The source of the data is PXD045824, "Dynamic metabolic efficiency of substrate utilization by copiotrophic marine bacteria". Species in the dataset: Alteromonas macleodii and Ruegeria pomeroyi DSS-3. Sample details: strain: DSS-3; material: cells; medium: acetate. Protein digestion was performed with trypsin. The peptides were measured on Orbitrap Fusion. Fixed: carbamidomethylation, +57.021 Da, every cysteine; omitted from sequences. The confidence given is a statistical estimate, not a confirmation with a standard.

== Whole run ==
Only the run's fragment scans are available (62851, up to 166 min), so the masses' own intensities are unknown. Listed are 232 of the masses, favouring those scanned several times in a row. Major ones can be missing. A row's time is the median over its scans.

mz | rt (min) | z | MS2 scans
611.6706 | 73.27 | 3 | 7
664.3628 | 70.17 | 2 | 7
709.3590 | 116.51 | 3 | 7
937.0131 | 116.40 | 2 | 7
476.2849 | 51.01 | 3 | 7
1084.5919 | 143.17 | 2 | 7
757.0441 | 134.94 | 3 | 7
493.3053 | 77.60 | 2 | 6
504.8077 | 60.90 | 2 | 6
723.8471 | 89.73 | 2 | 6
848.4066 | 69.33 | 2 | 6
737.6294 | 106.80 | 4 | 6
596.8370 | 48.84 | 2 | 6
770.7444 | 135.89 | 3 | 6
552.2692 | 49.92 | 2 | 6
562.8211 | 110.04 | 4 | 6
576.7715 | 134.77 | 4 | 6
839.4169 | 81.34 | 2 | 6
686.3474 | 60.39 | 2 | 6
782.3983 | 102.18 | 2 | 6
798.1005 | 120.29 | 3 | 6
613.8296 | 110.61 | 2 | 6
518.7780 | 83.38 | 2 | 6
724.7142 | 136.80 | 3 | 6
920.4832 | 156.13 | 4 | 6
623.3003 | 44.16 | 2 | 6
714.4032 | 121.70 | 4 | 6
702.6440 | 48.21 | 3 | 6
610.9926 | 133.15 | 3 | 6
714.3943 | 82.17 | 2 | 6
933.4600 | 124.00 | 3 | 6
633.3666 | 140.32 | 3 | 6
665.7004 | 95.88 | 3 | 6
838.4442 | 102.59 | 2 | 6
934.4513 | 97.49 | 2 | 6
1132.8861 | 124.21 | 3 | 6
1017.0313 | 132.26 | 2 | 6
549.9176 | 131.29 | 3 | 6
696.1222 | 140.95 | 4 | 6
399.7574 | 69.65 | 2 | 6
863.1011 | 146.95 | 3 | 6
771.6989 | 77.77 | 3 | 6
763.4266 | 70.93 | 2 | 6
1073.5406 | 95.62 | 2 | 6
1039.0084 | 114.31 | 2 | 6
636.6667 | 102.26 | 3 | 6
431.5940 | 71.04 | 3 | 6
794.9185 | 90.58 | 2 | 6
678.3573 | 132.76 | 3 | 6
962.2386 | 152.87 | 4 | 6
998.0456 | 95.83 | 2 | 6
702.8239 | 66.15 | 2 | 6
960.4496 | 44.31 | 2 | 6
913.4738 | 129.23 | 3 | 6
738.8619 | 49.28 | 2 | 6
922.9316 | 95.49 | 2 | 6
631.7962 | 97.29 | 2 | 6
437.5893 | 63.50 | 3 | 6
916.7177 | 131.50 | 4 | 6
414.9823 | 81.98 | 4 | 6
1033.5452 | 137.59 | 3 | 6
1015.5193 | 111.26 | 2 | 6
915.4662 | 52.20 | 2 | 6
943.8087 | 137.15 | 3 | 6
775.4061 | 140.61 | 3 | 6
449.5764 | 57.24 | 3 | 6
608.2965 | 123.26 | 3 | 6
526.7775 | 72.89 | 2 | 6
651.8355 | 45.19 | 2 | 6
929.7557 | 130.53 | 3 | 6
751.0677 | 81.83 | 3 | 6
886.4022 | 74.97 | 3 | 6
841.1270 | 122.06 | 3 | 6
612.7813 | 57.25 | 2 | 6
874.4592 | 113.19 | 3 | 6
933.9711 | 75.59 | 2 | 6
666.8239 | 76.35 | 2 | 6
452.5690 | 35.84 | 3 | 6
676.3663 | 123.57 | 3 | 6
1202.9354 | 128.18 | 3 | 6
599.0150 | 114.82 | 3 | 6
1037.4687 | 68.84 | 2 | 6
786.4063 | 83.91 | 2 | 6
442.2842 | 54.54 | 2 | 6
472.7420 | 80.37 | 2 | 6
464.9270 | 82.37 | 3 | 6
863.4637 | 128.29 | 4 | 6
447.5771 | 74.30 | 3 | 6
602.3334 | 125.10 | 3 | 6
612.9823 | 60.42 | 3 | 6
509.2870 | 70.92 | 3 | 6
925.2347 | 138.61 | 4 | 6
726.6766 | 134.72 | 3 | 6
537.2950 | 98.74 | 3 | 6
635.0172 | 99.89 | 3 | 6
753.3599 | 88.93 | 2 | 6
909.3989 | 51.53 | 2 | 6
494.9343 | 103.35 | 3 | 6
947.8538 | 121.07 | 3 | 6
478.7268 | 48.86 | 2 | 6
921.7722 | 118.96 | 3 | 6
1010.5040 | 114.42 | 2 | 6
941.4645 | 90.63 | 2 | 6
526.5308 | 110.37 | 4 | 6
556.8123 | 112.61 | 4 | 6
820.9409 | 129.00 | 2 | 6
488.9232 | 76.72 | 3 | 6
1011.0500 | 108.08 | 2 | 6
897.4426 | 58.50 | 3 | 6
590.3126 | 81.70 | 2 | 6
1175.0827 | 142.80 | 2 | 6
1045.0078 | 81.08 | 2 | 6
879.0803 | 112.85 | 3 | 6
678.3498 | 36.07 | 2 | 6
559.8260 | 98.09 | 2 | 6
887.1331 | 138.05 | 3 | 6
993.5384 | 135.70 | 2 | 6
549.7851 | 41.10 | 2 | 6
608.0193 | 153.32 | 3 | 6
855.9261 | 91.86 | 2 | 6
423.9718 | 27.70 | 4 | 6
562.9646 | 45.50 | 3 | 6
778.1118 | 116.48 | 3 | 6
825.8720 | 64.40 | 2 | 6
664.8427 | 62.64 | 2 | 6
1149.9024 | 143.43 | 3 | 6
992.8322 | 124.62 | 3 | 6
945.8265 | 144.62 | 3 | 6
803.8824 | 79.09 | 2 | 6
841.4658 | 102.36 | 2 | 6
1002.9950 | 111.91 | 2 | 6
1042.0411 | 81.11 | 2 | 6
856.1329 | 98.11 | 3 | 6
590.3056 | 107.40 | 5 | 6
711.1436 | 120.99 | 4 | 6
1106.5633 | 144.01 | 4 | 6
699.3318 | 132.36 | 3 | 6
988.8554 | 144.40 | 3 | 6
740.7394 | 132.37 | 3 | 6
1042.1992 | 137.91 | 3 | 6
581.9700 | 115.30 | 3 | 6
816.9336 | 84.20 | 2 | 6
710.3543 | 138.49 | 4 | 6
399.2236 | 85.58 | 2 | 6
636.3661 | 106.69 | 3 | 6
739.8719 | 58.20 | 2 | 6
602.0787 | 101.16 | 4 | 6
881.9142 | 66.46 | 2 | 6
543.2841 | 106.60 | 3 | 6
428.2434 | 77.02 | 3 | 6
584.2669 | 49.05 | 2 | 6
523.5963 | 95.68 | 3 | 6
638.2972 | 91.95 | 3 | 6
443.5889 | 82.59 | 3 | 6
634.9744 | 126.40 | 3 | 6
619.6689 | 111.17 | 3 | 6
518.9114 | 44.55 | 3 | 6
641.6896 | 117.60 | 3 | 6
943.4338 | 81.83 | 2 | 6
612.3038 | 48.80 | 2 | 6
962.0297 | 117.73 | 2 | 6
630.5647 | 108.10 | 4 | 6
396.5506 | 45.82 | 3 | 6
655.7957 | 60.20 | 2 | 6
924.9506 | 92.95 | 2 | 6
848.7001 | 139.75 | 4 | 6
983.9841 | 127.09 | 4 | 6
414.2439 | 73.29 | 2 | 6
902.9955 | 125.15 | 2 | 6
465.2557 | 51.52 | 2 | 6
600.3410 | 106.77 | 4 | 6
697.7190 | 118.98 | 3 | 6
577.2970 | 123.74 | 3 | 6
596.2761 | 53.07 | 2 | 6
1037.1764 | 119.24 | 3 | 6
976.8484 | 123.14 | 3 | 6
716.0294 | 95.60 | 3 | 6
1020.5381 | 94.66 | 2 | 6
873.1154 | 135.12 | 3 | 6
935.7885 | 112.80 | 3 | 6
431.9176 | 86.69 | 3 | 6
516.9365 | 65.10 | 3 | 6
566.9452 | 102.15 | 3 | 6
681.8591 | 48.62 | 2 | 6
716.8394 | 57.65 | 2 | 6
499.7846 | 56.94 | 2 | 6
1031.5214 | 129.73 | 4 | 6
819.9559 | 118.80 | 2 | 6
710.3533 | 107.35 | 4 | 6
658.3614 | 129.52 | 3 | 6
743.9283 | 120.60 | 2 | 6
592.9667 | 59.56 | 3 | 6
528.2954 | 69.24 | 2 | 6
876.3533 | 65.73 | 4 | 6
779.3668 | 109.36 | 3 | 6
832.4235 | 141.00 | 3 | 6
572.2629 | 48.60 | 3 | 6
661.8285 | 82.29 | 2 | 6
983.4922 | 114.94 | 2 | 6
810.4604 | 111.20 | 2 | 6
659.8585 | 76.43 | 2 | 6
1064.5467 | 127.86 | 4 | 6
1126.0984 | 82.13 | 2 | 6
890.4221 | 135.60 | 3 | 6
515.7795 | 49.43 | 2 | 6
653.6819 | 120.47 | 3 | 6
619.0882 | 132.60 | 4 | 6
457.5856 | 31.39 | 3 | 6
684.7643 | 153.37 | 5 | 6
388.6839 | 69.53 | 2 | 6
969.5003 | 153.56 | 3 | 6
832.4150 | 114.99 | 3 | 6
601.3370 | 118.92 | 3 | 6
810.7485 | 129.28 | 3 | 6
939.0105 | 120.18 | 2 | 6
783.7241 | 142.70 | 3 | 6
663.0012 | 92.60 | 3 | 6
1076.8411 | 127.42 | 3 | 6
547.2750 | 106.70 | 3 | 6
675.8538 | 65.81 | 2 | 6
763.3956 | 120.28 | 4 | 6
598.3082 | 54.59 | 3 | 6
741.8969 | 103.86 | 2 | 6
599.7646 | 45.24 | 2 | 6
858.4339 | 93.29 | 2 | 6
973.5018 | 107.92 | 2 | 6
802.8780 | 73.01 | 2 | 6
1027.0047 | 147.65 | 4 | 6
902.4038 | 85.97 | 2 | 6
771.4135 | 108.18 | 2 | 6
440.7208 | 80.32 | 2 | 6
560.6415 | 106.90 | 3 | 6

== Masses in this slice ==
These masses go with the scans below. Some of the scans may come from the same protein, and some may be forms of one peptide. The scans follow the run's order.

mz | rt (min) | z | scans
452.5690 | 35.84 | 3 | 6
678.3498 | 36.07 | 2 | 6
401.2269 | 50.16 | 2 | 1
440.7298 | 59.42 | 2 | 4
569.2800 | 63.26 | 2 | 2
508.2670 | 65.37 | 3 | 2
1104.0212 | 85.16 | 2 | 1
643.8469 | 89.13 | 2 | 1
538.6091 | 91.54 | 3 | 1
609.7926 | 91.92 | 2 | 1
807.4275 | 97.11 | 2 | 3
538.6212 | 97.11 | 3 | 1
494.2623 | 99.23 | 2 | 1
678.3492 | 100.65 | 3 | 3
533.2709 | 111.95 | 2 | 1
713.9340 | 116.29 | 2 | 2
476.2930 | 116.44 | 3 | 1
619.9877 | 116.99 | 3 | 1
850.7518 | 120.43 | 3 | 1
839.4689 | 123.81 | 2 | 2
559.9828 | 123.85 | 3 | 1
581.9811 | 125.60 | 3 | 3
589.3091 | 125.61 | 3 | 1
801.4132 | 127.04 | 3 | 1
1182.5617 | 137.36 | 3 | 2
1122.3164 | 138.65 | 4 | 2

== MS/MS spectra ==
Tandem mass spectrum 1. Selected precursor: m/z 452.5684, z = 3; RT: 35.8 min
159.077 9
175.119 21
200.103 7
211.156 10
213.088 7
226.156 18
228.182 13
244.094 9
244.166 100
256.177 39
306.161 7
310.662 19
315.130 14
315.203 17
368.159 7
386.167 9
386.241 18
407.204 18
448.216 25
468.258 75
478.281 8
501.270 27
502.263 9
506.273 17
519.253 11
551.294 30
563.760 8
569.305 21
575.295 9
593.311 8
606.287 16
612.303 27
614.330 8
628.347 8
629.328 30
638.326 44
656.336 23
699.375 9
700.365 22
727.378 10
Peptide call: RVPDTSAQDAAPK
Certainty: firm
Fragment matches: y2 +PK = 244.17 | y3 +A = 315.20 | y4 +A = 386.24 | y5 +D = 501.27 | y6 +Q = 629.33 | y7 +A = 700.37 | b2 +RV = 256.18 | b4 +PD = 468.26 | b5 +T = 569.31 | b6 +S = 656.34 | b7 +A = 727.38 | y2-H2O = 226.16 | y6-NH3 = 612.30 | y6-H2O++ = 306.16 | b5-H2O = 551.29 | b6-H2O = 638.33 | a2 = 228.18 | a6 = 628.35 | a7 = 699.38 | internal-SA = 159.08 | internal-AQ = 200.10 | internal-PD = 213.09 | internal-QD = 244.09 | internal-AQD = 315.13 | internal-AQDA = 386.17

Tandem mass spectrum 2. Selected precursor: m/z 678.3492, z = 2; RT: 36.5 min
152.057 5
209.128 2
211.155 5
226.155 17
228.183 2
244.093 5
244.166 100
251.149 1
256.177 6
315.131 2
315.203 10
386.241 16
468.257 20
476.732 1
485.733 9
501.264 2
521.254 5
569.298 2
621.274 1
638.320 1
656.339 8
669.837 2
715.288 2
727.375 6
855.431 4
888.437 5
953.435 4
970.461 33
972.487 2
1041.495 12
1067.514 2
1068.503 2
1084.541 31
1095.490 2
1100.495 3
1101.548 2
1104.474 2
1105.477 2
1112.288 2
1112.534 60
The same neutral mass as scan 1, in a different charge state. The peaks in common include scan 1's b2, b4, b6, b7, y2, y3, y4 and y5.
Peptide call: RVPDTSAQDAAPK
Certainty: firm
Fragment matches: y2 +PK = 244.17 | y3 +A = 315.20 | y4 +A = 386.24 | y5 +D = 501.26 | y9 = 888.44 | b2 +RV = 256.18 | b4 +PD = 468.26 | b6 +TS = 656.34 | b7 +A = 727.38 | b8 +Q = 855.43 | b9 +D = 970.46 | b9++ = 485.73 | b10 +A = 1041.50 | b10++ = 521.25 | b11 +A = 1112.53 | y2-H2O = 226.16 | b6-H2O = 638.32 | b9-NH3 = 953.44 | b9-H2O++ = 476.73 | a2 = 228.18 | a11 = 1084.54 | prec-NH3++ = 669.84 | internal-QD = 244.09 | internal-AQD = 315.13

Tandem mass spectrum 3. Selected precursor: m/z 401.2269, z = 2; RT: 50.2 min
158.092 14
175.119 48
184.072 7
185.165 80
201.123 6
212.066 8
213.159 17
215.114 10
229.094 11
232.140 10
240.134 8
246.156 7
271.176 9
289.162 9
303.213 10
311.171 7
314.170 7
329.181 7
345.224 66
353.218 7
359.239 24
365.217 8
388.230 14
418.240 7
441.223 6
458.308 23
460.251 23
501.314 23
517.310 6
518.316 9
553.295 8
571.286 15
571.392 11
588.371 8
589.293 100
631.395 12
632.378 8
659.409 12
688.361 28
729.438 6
Peptide call: LVEDLGR
Certainty: firm
Fragment matches: y1 +R = 175.12 | y2 +G = 232.14 | y3 +L = 345.22 | y4 +D = 460.25 | y5 +E = 589.29 | y6 +V = 688.36 | b2 +LV = 213.16 | y1-NH3 = 158.09 | y2-NH3 = 215.11 | y5-H2O = 571.29 | a2 = 185.17

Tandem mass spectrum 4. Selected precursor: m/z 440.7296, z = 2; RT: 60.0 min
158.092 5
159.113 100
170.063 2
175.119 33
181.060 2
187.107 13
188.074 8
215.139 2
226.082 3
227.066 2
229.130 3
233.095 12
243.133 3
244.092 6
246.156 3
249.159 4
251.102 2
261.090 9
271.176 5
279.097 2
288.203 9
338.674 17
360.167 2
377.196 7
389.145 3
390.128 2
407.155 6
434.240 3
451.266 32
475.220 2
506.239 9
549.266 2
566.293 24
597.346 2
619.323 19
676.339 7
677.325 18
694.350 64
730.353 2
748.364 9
Peptide call: SVQDYIR
Certainty: firm
Fragment matches: y1 +R = 175.12 | y2 +I = 288.20 | y3 +Y = 451.27 | y4 +D = 566.29 | y5 +Q = 694.35 | b2 +SV = 187.11 | y1-NH3 = 158.09 | y2-NH3 = 271.18 | y3-NH3 = 434.24 | y4-NH3 = 549.27 | y5-H2O = 676.34 | y5-NH3 = 677.33 | y5-H2O++ = 338.67 | a2 = 159.11 | internal-QD = 244.09 | internal-DY-CO = 251.10 | internal-DY = 279.10 | internal-QDY = 407.16
Likely interfering peptide: MEIEMAR, charge 2, m/z 440.21; its peaks: y2 = 246.16 | b2 = 261.09 | y3 = 377.20 | y4 = 506.24 | y5 = 619.32 | y6 = 748.36

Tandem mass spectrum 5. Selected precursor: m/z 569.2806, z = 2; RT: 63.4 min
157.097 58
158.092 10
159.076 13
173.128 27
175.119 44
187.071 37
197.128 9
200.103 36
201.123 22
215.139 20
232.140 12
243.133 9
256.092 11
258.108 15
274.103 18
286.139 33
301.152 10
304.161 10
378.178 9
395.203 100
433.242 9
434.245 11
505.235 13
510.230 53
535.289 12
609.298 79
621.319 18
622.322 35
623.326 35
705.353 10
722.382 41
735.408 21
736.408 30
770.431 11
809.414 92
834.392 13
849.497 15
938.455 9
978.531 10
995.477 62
Peptide call: AAGESLVDYGR
Certainty: firm
Fragment matches: y1 +R = 175.12 | y2 +G = 232.14 | y3 +Y = 395.20 | y4 +D = 510.23 | y5 +V = 609.30 | y6 +L = 722.38 | y7 +S = 809.41 | y8 +E = 938.46 | y9 +G = 995.48 | b3 +AAG = 200.10 | y1-NH3 = 158.09 | y3-NH3 = 378.18 | y6-NH3 = 705.35 | internal-GE-CO = 159.08 | internal-SL-CO = 173.13 | internal-GE = 187.07 | internal-SL = 201.12 | internal-GES-H2O = 256.09 | internal-AGE = 258.11 | internal-GES = 274.10

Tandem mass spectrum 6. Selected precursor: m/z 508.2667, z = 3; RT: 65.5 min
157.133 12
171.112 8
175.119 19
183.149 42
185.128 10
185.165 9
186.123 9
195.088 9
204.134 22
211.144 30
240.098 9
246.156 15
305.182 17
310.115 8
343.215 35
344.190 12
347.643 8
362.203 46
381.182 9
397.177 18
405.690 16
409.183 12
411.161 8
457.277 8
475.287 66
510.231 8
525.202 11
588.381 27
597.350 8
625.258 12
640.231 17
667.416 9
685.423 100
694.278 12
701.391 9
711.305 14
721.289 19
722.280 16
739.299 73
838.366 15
Peptide call: VDGHTDNVPLLGTGK
Certainty: firm
Fragment matches: y2 +GK = 204.13 | y3 +T = 305.18 | y4 +G = 362.20 | y5 +L = 475.29 | y7 +PL = 685.42 | y7++ = 343.22 | b4 = 409.18 | b5 +T = 510.23 | b6 +D = 625.26 | b7 +N = 739.30 | b8 +V = 838.37 | y2-H2O = 186.12 | y4-H2O = 344.19 | y5-H2O = 457.28 | y7-H2O = 667.42 | b7-H2O = 721.29 | b7-NH3 = 722.28 | a7 = 711.31 | internal-LG = 171.11 | internal-PL-CO = 183.15 | internal-GH = 195.09 | internal-PL = 211.14 | internal-DGH = 310.12 | internal-DGHT = 411.16

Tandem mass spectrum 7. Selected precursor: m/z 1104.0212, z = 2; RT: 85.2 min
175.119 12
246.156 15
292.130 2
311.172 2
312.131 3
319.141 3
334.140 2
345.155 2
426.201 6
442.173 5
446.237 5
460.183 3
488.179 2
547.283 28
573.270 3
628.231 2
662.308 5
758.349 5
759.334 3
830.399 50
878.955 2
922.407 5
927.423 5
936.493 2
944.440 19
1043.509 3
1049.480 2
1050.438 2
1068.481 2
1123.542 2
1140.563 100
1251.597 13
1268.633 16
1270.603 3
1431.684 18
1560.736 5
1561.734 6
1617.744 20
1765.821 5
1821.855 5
Peptide call: LSANGFGEYQPVNPADTAEAR
Certainty: firm
Fragment matches: y1 +R = 175.12 | y2 +A = 246.16 | y4 +AE = 446.24 | y5 +T = 547.28 | y6 +D = 662.31 | y8 +PA = 830.40 | y9 +N = 944.44 | y10 +V = 1043.51 | y11 +P = 1140.56 | y12 +Q = 1268.63 | y13 +Y = 1431.68 | y14 +E = 1560.74 | y15 +G = 1617.74 | y17 +GF = 1821.86 | y9-NH3 = 927.42 | y11-NH3 = 1123.54 | y12-NH3 = 1251.60 | b5-NH3 = 426.20 | b6-NH3 = 573.27 | b8-H2O = 758.35 | b8-NH3 = 759.33 | internal-YQ = 292.13 | internal-PVN = 311.17 | internal-NGF = 319.14 | internal-FGE = 334.14 | y14 13C = 1561.73

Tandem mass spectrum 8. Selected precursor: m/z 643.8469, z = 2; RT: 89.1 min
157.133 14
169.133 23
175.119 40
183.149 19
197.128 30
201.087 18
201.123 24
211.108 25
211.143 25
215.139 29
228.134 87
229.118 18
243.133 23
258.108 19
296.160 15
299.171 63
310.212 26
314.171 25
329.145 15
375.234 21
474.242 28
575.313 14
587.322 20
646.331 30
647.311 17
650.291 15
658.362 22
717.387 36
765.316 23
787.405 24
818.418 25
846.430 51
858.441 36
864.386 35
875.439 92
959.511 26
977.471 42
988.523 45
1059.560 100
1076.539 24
Peptide call: VQALGGAMEAALR
Certainty: good
Fragment matches: y1 +R = 175.12 | y8 = 818.42 | y9 +G = 875.44 | y10 +L = 988.52 | y11 +A = 1059.56 | b2 +VQ = 228.13 | b3 +A = 299.17 | b2-NH3 = 211.11
Likely interfering peptide: LPVLVDCDSLR, charge 2, m/z 643.84; its peaks: b2 = 211.14 | b3 = 310.21 | y3 = 375.23 | y5 = 650.29 | y6 = 765.32 | y7 = 864.39 | y8 = 977.47 | y9 = 1076.54

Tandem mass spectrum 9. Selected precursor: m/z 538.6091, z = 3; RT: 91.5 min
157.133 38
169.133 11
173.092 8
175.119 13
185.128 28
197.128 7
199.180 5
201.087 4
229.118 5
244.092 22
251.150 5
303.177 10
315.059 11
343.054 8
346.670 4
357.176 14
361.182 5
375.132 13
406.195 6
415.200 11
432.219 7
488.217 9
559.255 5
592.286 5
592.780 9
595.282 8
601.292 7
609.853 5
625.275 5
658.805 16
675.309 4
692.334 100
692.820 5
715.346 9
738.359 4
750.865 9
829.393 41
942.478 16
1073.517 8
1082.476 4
Peptide call: IAIDQMLHPYAGER
Certainty: firm
Fragment matches: y1 +R = 175.12 | y3 +GE = 361.18 | y4 +A = 432.22 | y5 +Y = 595.28 | y6 +P = 692.33 | y6++ = 346.67 | y7 +H = 829.39 | y7++ = 415.20 | y8 +L = 942.48 | y9 +M = 1073.52 | y10++ +Q = 601.29 | y11++ +D = 658.81 | y12++ +I = 715.35 | y13++ +A = 750.87 | b2 +IA = 185.13 | y6-NH3 = 675.31 | y7-H2O++ = 406.20 | y10-H2O++ = 592.29 | y10-NH3++ = 592.78 | a2 = 157.13 | internal-ID = 229.12 | internal-DQ = 244.09 | internal-LH = 251.15 | internal-IDQ = 357.18 | internal-DQM = 375.13 | internal-IDQM = 488.22

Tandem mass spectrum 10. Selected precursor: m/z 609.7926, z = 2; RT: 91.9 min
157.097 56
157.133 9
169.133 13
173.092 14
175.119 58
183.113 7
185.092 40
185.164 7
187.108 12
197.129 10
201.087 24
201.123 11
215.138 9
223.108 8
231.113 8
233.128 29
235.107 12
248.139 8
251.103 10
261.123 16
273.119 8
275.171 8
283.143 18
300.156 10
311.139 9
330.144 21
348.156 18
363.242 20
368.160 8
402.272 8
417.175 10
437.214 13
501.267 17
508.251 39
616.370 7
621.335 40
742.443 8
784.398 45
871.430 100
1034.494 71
Peptide call: SPYSYLAFDR
Certainty: firm
Fragment matches: y1 +R = 175.12 | y3 +FD = 437.21 | y4 +A = 508.25 | y5 +L = 621.34 | y6 +Y = 784.40 | y7 +S = 871.43 | y8 +Y = 1034.49 | b2 +SP = 185.09 | b3 +Y = 348.16 | y2-NH3 = 273.12 | b3-H2O = 330.14 | b4-H2O = 417.18 | a2 = 157.10 | internal-YS-CO = 223.11 | internal-PY-CO = 233.13 | internal-YS = 251.10 | internal-PY = 261.12

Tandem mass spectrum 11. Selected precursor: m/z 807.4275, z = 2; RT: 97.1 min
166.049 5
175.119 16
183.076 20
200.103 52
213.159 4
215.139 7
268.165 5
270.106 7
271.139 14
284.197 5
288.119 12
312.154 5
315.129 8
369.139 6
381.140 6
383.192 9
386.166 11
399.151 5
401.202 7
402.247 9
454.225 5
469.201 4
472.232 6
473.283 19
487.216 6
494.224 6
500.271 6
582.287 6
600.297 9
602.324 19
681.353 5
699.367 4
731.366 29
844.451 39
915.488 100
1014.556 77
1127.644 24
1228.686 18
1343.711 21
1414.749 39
Peptide call: AQADTLVALEEAGAVR
Certainty: firm
Fragment matches: y1 +R = 175.12 | y4 +GAV = 402.25 | y5 +A = 473.28 | y6 +E = 602.32 | y7 +E = 731.37 | y8 +L = 844.45 | y9 +A = 915.49 | y10 +V = 1014.56 | y11 +L = 1127.64 | y12 +T = 1228.69 | y13 +D = 1343.71 | y14 +A = 1414.75 | b2 +AQ = 200.10 | b3 +A = 271.14 | b4 +D = 386.17 | b5 +T = 487.22 | b6 +L = 600.30 | b7 +V = 699.37 | b2-NH3 = 183.08 | b4-NH3 = 369.14 | b5-H2O = 469.20 | b6-H2O = 582.29 | b7-H2O = 681.35 | internal-LV = 213.16 | internal-TL = 215.14 | internal-ADT-H2O = 270.11 | internal-LVA = 284.20 | internal-ADT = 288.12 | internal-QAD = 315.13 | internal-ADTL = 401.20

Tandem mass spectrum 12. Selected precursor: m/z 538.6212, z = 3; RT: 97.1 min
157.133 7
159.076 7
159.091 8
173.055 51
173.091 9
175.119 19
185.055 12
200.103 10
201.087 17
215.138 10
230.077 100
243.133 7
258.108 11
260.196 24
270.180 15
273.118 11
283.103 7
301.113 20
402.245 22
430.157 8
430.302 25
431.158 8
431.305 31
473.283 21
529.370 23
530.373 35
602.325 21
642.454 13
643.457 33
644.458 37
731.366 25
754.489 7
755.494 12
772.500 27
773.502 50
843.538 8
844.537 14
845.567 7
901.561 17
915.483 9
Same neutral mass as scan 11, at another charge and at about the same time. Recurring here: scan 11's b2, y1, y4, y5, y6, y7 and y9.
Peptide call: AQADTLVALEEAGAVR
Certainty: good
Fragment matches: y1 +R = 175.12 | y4 +GAV = 402.25 | y5 +A = 473.28 | y6 +E = 602.33 | y7 +E = 731.37 | y9 +AL = 915.48 | b2 +AQ = 200.10

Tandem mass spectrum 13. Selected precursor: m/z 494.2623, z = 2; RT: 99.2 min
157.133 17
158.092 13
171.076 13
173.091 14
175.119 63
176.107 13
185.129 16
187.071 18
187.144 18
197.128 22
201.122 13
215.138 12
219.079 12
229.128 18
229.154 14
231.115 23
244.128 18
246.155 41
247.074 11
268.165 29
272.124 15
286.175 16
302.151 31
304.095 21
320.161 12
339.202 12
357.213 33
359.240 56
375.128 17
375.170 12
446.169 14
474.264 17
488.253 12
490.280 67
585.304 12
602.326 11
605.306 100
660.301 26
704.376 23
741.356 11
Peptide call: LTAAMGDVLP
Certainty: firm
Fragment matches: y2 +LP = 229.15 | b2 +LT = 215.14 | b3 +A = 286.18 | b4 +A = 357.21 | b5 +M = 488.25 | b7 +GD = 660.30 | b2-H2O = 197.13 | b3-H2O = 268.17 | b4-H2O = 339.20 | b8-H2O = 741.36 | a2 = 187.14 | internal-TAA = 244.13 | internal-GDV = 272.12 | internal-MGD = 304.10 | internal-TAAM = 375.17
Likely interfering peptide: FTALASGEVDMLAR, charge 3, m/z 494.26; its peaks: y1 = 175.12 | y2 = 246.16 | b3 = 320.16 | y3 = 359.24 | y4 = 490.28 | y5 = 605.31 | y6 = 704.38

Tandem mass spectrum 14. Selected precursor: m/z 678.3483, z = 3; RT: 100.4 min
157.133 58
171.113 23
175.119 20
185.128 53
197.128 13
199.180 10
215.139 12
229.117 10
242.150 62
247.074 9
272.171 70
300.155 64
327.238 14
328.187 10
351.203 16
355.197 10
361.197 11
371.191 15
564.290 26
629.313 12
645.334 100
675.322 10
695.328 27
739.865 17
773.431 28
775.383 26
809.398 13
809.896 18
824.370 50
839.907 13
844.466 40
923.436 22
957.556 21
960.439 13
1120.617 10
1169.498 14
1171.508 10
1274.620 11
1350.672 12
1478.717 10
Peptide call: IAGLEAGADDYLAKPFEPR
Certainty: firm
Fragment matches: y1 +R = 175.12 | y2 +P = 272.17 | y5 +PFE = 645.33 | y6 +K = 773.43 | y7 +A = 844.47 | y8 +L = 957.56 | y9 +Y = 1120.62 | y11 +DD = 1350.67 | y13 +GA = 1478.72 | y13++ = 739.87 | y14++ +A = 775.38 | y15++ +E = 839.91 | b2 +IA = 185.13 | b3 +G = 242.15 | a2 = 157.13 | internal-GL = 171.11 | internal-AGLE = 371.19
Likely interfering peptide: ALDMVEMGAFGGR, charge 2, m/z 677.32; its peaks: b3 = 300.16 | y6 = 564.29 | y7 = 695.33 | y8 = 824.37 | y9 = 923.44

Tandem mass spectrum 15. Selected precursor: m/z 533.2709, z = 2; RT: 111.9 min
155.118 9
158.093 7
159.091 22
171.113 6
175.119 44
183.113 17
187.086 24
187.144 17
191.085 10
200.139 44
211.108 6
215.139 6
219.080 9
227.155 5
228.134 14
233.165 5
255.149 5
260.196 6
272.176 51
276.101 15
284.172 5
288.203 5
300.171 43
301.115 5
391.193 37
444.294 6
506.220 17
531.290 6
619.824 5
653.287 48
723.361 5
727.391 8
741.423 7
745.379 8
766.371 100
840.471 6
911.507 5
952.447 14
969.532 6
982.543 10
Peptide call: LWLFDTDR
Certainty: firm
Fragment matches: y1 +R = 175.12 | y3 +TD = 391.19 | y4 +D = 506.22 | y5 +F = 653.29 | y6 +L = 766.37 | y7 +W = 952.45 | b2 +LW = 300.17 | y1-NH3 = 158.09 | a2 = 272.18 | immonium W = 159.09

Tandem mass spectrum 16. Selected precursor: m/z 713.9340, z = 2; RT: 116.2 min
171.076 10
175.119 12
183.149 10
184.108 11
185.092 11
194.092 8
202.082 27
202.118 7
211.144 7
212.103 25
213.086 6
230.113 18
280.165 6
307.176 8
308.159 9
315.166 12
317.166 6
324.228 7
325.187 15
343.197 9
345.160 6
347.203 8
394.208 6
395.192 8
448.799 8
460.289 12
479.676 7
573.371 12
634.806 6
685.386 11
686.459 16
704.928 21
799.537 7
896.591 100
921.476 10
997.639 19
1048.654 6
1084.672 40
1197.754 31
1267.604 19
Peptide call: QTLSTPILLLTAR
Certainty: firm
Fragment matches: y1 +R = 175.12 | y3 +TA = 347.20 | y4 +L = 460.29 | y5 +L = 573.37 | y6 +L = 686.46 | y7 +I = 799.54 | y8 +P = 896.59 | y8++ = 448.80 | y9 +T = 997.64 | y10 +S = 1084.67 | y11 +L = 1197.75 | b2 +QT = 230.11 | b3 +L = 343.20 | b2-H2O = 212.10 | b2-NH3 = 213.09 | b3-H2O = 325.19 | a2 = 202.12 | prec-H2O++ = 704.93 | internal-PI-CO = 183.15 | internal-PI = 211.14 | internal-PIL = 324.23

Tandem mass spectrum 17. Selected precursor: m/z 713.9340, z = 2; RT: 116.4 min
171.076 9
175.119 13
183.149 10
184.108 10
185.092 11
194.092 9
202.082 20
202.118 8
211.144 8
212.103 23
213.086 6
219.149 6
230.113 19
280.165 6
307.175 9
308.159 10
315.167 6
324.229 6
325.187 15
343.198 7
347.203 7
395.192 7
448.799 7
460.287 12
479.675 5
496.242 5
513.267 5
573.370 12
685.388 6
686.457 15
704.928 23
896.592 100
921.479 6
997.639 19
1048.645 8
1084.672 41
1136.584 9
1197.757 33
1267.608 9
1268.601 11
The same precursor as scan 16 and at about the same time. Shared peaks include that scan's y4, y5, y6, y8, y8++, y9, y10 and y11.
Peptide call: QTLSTPILLLTAR
Certainty: firm
Fragment matches: y1 +R = 175.12 | y3 +TA = 347.20 | y4 +L = 460.29 | y5 +L = 573.37 | y6 +L = 686.46 | y8 +PI = 896.59 | y8++ = 448.80 | y9 +T = 997.64 | y10 +S = 1084.67 | y11 +L = 1197.76 | b2 +QT = 230.11 | b3 +L = 343.20 | b2-H2O = 212.10 | b2-NH3 = 213.09 | b3-H2O = 325.19 | b5-H2O = 513.27 | a2 = 202.12 | prec-H2O++ = 704.93 | internal-PI-CO = 183.15 | internal-PI = 211.14 | internal-PIL = 324.23

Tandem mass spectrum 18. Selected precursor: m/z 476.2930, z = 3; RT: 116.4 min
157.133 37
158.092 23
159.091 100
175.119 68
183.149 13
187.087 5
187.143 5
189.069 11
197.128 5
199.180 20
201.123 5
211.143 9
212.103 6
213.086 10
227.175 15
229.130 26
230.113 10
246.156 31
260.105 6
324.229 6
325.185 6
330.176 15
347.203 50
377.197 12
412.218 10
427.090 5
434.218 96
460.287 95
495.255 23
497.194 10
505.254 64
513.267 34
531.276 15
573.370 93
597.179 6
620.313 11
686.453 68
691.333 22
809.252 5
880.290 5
Same neutral mass as scan 16, in a different charge state and at about the same time. Shared peaks include that scan's b2, y1, y3, y4, y5 and y6.
Peptide call: QTLSTPILLLTAR
Certainty: firm
Fragment matches: y1 +R = 175.12 | y2 +A = 246.16 | y3 +T = 347.20 | y4 +L = 460.29 | y5 +L = 573.37 | y6 +L = 686.45 | b2 +QT = 230.11 | b5 +LST = 531.28 | y1-NH3 = 158.09 | y2-NH3 = 229.13 | y3-NH3 = 330.18 | b2-H2O = 212.10 | b2-NH3 = 213.09 | b3-H2O = 325.19 | b4-H2O = 412.22 | b5-H2O = 513.27 | internal-PI-CO = 183.15 | internal-IL-CO = 199.18 | internal-LS = 201.12 | internal-PI = 211.14 | internal-IL = 227.18 | internal-PIL = 324.23

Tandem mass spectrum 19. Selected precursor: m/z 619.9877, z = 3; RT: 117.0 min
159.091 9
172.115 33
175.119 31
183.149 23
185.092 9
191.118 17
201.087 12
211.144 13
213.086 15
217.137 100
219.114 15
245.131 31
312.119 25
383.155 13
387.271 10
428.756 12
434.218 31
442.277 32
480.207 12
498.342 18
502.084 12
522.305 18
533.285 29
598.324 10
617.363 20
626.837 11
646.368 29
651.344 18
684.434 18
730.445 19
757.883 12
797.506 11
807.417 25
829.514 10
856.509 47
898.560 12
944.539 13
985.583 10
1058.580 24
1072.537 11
Peptide call: MIVFDGHNDVLTELVR
Certainty: firm
Fragment matches: y1 +R = 175.12 | y3 +LV = 387.27 | y5 +TE = 617.36 | y6 +L = 730.45 | y7 +V = 829.51 | y8 +D = 944.54 | y9 +N = 1058.58 | y10++ +H = 598.32 | y11++ +G = 626.84 | y13++ +FD = 757.88 | y14++ +V = 807.42 | b2 +MI = 245.13 | a2 = 217.14

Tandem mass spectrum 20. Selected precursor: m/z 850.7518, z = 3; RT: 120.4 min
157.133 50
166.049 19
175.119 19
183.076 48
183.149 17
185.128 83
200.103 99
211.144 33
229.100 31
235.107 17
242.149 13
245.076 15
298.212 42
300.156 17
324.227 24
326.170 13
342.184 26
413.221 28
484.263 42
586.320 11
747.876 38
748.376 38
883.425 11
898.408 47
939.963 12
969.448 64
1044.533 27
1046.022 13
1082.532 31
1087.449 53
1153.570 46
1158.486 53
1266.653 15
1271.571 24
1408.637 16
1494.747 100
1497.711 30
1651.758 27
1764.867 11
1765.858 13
Peptide call: AQFDPLLIGVSHIAPCYEYAER isolated at M+1
Certainty: good
Fragment matches: y1 +R = 175.12 | y8 = 1087.45 | y9 +A = 1158.49 | y10 +I = 1271.57 | y11 +H = 1408.64 | y14 +GVS = 1651.76 | y18++ = 1044.53 | b2 +AQ = 200.10 | b2-NH3 = 183.08 | internal-PLL = 324.23 | internal-DPL = 326.17

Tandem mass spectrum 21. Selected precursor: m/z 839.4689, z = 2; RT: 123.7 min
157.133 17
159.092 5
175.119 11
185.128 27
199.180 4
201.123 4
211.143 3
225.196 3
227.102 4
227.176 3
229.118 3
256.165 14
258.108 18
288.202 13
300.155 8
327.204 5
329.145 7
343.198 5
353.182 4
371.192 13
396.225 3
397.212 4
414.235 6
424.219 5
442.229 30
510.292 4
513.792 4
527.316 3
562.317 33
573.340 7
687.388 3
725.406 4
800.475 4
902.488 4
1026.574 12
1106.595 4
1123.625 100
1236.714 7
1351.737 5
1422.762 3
Peptide call: AIAADIPPEINWVIR
Certainty: firm
Fragment matches: y1 +R = 175.12 | y2 +I = 288.20 | y5 +NWV = 687.39 | y6 +I = 800.48 | y8 +PE = 1026.57 | y8++ = 513.79 | y9 +P = 1123.63 | y9++ = 562.32 | y10 +I = 1236.71 | y11 +D = 1351.74 | y12 +A = 1422.76 | b2 +AI = 185.13 | b3 +A = 256.17 | b4 +A = 327.20 | b5 +D = 442.23 | y9-NH3 = 1106.60 | b5-H2O = 424.22 | a2 = 157.13 | a5 = 414.24 | internal-DI-CO = 201.12 | internal-IP = 211.14 | internal-PE = 227.10 | internal-DI = 229.12 | internal-AAD = 258.11 | internal-ADI = 300.16 | internal-IAAD = 371.19 | immonium W = 159.09

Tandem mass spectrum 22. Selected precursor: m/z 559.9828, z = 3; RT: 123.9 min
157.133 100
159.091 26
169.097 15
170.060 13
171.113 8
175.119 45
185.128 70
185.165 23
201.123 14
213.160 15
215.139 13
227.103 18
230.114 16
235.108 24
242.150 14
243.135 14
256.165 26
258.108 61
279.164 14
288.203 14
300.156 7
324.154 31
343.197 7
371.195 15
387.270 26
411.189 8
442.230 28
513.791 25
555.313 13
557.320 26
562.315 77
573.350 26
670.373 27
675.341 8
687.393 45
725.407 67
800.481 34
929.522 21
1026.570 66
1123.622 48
The same neutral mass as scan 21, in a different charge state and at about the same time. Recurring here: that scan's y1, y2, y5, y6, y8, y8++, y9 and y9++.
Peptide call: AIAADIPPEINWVIR
Certainty: firm
Fragment matches: y1 +R = 175.12 | y2 +I = 288.20 | y3 +V = 387.27 | y4 +W = 573.35 | y5 +N = 687.39 | y6 +I = 800.48 | y7 +E = 929.52 | y8 +P = 1026.57 | y8++ = 513.79 | y9 +P = 1123.62 | y9++ = 562.32 | b2 +AI = 185.13 | b3 +A = 256.17 | b5 +AD = 442.23 | b6 +I = 555.31 | a2 = 157.13 | internal-VI-CO = 185.17 | internal-VI = 213.16 | internal-EI-CO = 215.14 | internal-PE = 227.10 | internal-EI = 243.14 | internal-AAD = 258.11 | internal-ADI = 300.16 | internal-PPE = 324.15 | internal-IAAD = 371.20 | immonium W = 159.09

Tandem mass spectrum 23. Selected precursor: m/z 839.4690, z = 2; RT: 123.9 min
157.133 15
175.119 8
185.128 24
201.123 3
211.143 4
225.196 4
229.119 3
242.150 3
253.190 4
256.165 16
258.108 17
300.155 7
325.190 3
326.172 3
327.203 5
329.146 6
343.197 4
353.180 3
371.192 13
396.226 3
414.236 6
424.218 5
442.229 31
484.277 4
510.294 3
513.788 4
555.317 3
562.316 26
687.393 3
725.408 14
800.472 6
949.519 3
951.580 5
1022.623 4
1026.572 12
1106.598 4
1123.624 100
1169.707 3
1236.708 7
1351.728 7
Same precursor as scan 21 and at about the same time. Recurring here: that scan's y5, y6, y8, y8++, y9, y9++, y10 and y11.
Peptide call: AIAADIPPEINWVIR
Certainty: firm
Fragment matches: y1 +R = 175.12 | y5 = 687.39 | y6 +I = 800.47 | y8 +PE = 1026.57 | y8++ = 513.79 | y9 +P = 1123.62 | y9++ = 562.32 | y10 +I = 1236.71 | y11 +D = 1351.73 | b2 +AI = 185.13 | b3 +A = 256.17 | b4 +A = 327.20 | b5 +D = 442.23 | b6 +I = 555.32 | y9-NH3 = 1106.60 | b5-H2O = 424.22 | a2 = 157.13 | a5 = 414.24 | internal-DI-CO = 201.12 | internal-IP = 211.14 | internal-DI = 229.12 | internal-AAD = 258.11 | internal-ADI = 300.16 | internal-DIP = 326.17 | internal-IAAD = 371.19

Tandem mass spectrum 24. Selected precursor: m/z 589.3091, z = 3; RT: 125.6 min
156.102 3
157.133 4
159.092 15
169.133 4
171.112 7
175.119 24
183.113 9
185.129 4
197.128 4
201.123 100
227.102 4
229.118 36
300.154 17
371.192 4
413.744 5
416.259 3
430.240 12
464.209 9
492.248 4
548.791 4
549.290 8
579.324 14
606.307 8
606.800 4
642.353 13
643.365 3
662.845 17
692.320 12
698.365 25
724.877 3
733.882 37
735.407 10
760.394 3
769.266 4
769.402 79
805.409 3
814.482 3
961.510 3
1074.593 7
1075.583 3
Peptide call: DLAAALDLPEGVYQLR plus a sodium ion in place of a proton (+21.982 Da), site not determined
Certainty: good
Fragment matches: y1 +R = 175.12 | y3 +QL = 416.26 | y4 +Y = 579.32 | y6 +GV = 735.41 | y8 +PE = 961.51 | y9 +L = 1074.59 | y10++ +D(na) = 606.31 | y11++ +L = 662.85 | y12++ +A = 698.37 | y13++ +A = 733.88 | y14++ +A = 769.40 | b2 +DL = 229.12 | b3 +A = 300.15 | b4 +A = 371.19 | b7 +ALD(na) = 692.32 | b8 +L = 805.41 | y13-H2O++ = 724.88 | y14-H2O++ = 760.39 | a2 = 201.12 | internal-LA-CO = 157.13 | internal-LA = 185.13 | internal-PE = 227.10

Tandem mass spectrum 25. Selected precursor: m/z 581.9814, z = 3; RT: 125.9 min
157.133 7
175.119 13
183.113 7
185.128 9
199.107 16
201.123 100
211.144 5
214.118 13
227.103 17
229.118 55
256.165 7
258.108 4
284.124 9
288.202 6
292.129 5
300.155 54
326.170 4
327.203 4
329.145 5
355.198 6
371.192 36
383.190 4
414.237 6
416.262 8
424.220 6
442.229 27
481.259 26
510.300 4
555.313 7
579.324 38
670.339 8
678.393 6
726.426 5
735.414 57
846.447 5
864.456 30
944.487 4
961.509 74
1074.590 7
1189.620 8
Relative to scan 24, the neutral mass is about 21.98 Da lighter. Recurring here: that scan's b3, b4, y1, y3, y4, y6, y8 and y9. Moved by the same mass: that scan's b7 to 670.34.
Peptide call: DLAAALDLPEGVYQLR
Certainty: firm
Fragment matches: y1 +R = 175.12 | y2 +L = 288.20 | y3 +Q = 416.26 | y4 +Y = 579.32 | y5 +V = 678.39 | y6 +G = 735.41 | y7 +E = 864.46 | y8 +P = 961.51 | y8++ = 481.26 | y9 +L = 1074.59 | y10 +D = 1189.62 | b2 +DL = 229.12 | b3 +A = 300.16 | b4 +A = 371.19 | b5 +A = 442.23 | b6 +L = 555.31 | b7 +D = 670.34 | y7-H2O = 846.45 | y8-NH3 = 944.49 | b5-H2O = 424.22 | a2 = 201.12 | a5 = 414.24 | internal-LA-CO = 157.13 | internal-LA = 185.13 | internal-PE-CO = 199.11 | internal-LP = 211.14 | internal-AAA = 214.12 | internal-PE = 227.10 | internal-LAA = 256.17 | internal-PEG = 284.12 | internal-YQ = 292.13 | internal-DLP = 326.17 | internal-LAAA = 327.20 | internal-PEGV = 383.19

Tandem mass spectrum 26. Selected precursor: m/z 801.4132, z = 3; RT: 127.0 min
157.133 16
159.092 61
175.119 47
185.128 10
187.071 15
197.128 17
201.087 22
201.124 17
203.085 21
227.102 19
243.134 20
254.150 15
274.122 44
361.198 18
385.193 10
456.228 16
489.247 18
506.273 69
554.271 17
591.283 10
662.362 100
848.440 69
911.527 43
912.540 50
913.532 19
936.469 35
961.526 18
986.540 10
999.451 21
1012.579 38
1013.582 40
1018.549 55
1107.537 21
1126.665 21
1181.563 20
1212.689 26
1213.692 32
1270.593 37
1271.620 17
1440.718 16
Peptide call: AEVEDNRNALSALGLWGVPSFR isolated at M+1
Certainty: good
Fragment matches: y1 +R = 175.12 | y4 +PSF = 506.27 | y6 +GV = 662.36 | y7 +W = 848.44 | y8 +L = 961.53 | y9 +G = 1018.55 | b2 +AE = 201.09 | b9 = 999.45 | b12 +LSA = 1270.59 | b14 +LG = 1440.72 | y4-NH3 = 489.25 | b11-H2O = 1181.56 | b11-H2O++ = 591.28 | internal-AL-CO = 157.13 | internal-AL = 185.13 | internal-VP = 197.13 | internal-LS = 201.12 | internal-GVP = 254.15 | internal-NRN = 385.19 | immonium W = 159.09

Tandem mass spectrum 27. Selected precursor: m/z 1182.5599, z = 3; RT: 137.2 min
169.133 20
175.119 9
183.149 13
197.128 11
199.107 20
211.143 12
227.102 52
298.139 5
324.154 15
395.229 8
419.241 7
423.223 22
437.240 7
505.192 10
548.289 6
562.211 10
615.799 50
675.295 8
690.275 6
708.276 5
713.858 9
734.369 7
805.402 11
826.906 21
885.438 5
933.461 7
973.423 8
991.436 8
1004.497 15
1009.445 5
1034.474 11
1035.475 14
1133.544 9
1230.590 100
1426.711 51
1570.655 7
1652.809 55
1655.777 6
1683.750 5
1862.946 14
Peptide call: SEGATDFSTLGPEYDLPLPEPVPEAQAWEMIR
Certainty: good
Fragment matches: y1 +R = 175.12 | y3 +MI = 419.24 | y4 +E = 548.29 | y5 +W = 734.37 | y6 +A = 805.40 | y7 +Q = 933.46 | y8 +A = 1004.50 | y9 +E = 1133.54 | y10 +P = 1230.59 | y10++ = 615.80 | y12 +PV = 1426.71 | y12++ = 713.86 | y14 +PE = 1652.81 | y14++ = 826.91 | y16 +PL = 1862.95 | b7 = 708.28 | b10 +STL = 1009.45 | b15 = 1570.66 | b16 +L = 1683.75 | b7-H2O = 690.28 | b10-H2O = 991.44 | internal-PV-CO = 169.13 | internal-LP-CO = 183.15 | internal-PV = 197.13 | internal-PE-CO = 199.11 | internal-LP = 211.14 | internal-PE = 227.10 | internal-PEA = 298.14 | internal-PEP = 324.15 | internal-PEPV = 423.22 | internal-PLPE = 437.24 | internal-PEYD = 505.19

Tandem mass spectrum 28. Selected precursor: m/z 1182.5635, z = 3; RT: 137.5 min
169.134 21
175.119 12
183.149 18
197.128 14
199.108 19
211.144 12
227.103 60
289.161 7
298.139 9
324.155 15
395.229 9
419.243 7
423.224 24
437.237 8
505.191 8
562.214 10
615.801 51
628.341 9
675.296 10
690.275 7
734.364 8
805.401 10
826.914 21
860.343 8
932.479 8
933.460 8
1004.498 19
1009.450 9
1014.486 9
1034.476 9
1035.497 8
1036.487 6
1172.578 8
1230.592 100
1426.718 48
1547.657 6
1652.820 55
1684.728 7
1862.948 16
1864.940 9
The same precursor as scan 27 and at about the same time. The peaks in common include that scan's y7, y8, y10, y10++, y12, y14, y14++ and y16.
Peptide call: SEGATDFSTLGPEYDLPLPEPVPEAQAWEMIR
Certainty: good
Fragment matches: y1 +R = 175.12 | y3 +MI = 419.24 | y5 +WE = 734.36 | y6 +A = 805.40 | y7 +Q = 933.46 | y8 +A = 1004.50 | y10 +PE = 1230.59 | y10++ = 615.80 | y12 +PV = 1426.72 | y14 +PE = 1652.82 | y14++ = 826.91 | y16 +PL = 1862.95 | b10 = 1009.45 | b7-H2O = 690.28 | internal-PV-CO = 169.13 | internal-LP-CO = 183.15 | internal-PV = 197.13 | internal-PE-CO = 199.11 | internal-LP = 211.14 | internal-PE = 227.10 | internal-PEA = 298.14 | internal-PEP = 324.16 | internal-PEPV = 423.22 | internal-PLPE = 437.24 | internal-PEYD = 505.19

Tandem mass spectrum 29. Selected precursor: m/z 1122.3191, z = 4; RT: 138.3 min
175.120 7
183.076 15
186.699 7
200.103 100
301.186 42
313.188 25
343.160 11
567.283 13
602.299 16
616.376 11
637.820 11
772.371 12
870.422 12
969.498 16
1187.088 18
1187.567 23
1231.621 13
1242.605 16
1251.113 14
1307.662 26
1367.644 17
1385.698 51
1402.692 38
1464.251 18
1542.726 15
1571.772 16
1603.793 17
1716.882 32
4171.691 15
Peptide call: unknown

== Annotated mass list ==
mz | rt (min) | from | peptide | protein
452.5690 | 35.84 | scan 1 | RVPDTSAQDAAPK | petR
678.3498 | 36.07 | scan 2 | RVPDTSAQDAAPK | petR
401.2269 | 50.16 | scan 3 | LVEDLGR | petR
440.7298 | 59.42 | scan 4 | SVQDYIR | apt
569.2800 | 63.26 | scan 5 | AAGESLVDYGR | Aminotransferase, class III (Q5LTL3)
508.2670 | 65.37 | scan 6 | VDGHTDNVPLLGTGK | OmpA domain protein (Q5LNN2)
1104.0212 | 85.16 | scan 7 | LSANGFGEYQPVNPADTAEAR | OmpA domain protein (Q5LNN2)
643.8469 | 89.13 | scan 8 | VQALGGAMEAALR | Aminotransferase, class III (Q5LTL3)
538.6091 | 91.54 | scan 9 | IAIDQMLHPYAGER | apt
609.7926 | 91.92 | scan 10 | SPYSYLAFDR | 2-hydroxychromene-2-carboxylate isomerase, putative (Q5LTC0)
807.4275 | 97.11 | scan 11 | AQADTLVALEEAGAVR | Renal dipeptidase family protein (Q5LTV1)
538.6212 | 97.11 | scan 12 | AQADTLVALEEAGAVR | Renal dipeptidase family protein (Q5LTV1)
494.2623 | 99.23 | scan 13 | LTAAMGDVLP | Aminotransferase, class III (Q5LTL3)
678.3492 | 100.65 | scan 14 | IAGLEAGADDYLAKPFEPR | petR
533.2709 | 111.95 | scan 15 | LWLFDTDR | 2-hydroxychromene-2-carboxylate isomerase, putative (Q5LTC0)
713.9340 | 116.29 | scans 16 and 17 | QTLSTPILLLTAR | petR
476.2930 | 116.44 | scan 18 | QTLSTPILLLTAR | petR
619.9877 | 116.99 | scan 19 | MIVFDGHNDVLTELVR | Renal dipeptidase family protein (Q5LTV1)
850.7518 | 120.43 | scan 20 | AQFDPLLIGVSHIAPCYEYAER isolated at M+1 | Aminotransferase, class III (Q5LTL3)
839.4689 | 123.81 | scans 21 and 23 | AIAADIPPEINWVIR | OmpA domain protein (Q5LNN2)
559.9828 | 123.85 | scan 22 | AIAADIPPEINWVIR | OmpA domain protein (Q5LNN2)
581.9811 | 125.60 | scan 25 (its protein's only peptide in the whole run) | DLAAALDLPEGVYQLR | Phosphomannomutase (Q5LUW4) (rests on one peptide)
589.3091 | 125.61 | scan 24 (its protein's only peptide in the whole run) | DLAAALDLPEGVYQLR with a sodium ion in place of a proton (+21.982 Da); the site is not settled | Phosphomannomutase (Q5LUW4) (rests on one peptide)
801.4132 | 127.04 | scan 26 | AEVEDNRNALSALGLWGVPSFR isolated at M+1 | 2-hydroxychromene-2-carboxylate isomerase, putative (Q5LTC0)
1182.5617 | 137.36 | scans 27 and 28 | SEGATDFSTLGPEYDLPLPEPVPEAQAWEMIR | Renal dipeptidase family protein (Q5LTV1)
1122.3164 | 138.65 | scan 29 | unknown | -

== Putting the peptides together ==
- Scans 1, 2, 3, 14, 16, 17 and 18: 4 peptides of DNA-binding response regulator PetR (petR, Q5LX38). These scans cover residues 73-85, 92-110, 122-134 and 183-189 of its 233 residues.
- Scans 4 and 9: 2 peptides of Adenine phosphoribosyltransferase (apt, Q5LNY7). These scans cover residues 6-12 and 39-52 of its 179 residues.
- Scans 5, 8, 13 and 20: 4 peptides of Aminotransferase, class III (SPO1401, Q5LTL3). These scans cover residues 150-182, 330-342 and 431-440 of its 440 residues.
- Scans 6, 7, 21, 22 and 23: 3 peptides of OmpA domain protein (SPO3171, Q5LNN2). These scans cover residues 674-703 and 733-753 of its 766 residues.
- Scans 10, 15 and 26: 3 peptides of 2-hydroxychromene-2-carboxylate isomerase, putative (SPO1494, Q5LTC0). These scans cover residues 275-284, 410-431 and 443-450 of its 454 residues.
- Scans 11, 12, 19, 27 and 28: 3 peptides of Renal dipeptidase family protein (SPO1311, Q5LTV1). These scans cover residues 1-16 and 55-102 of its 346 residues.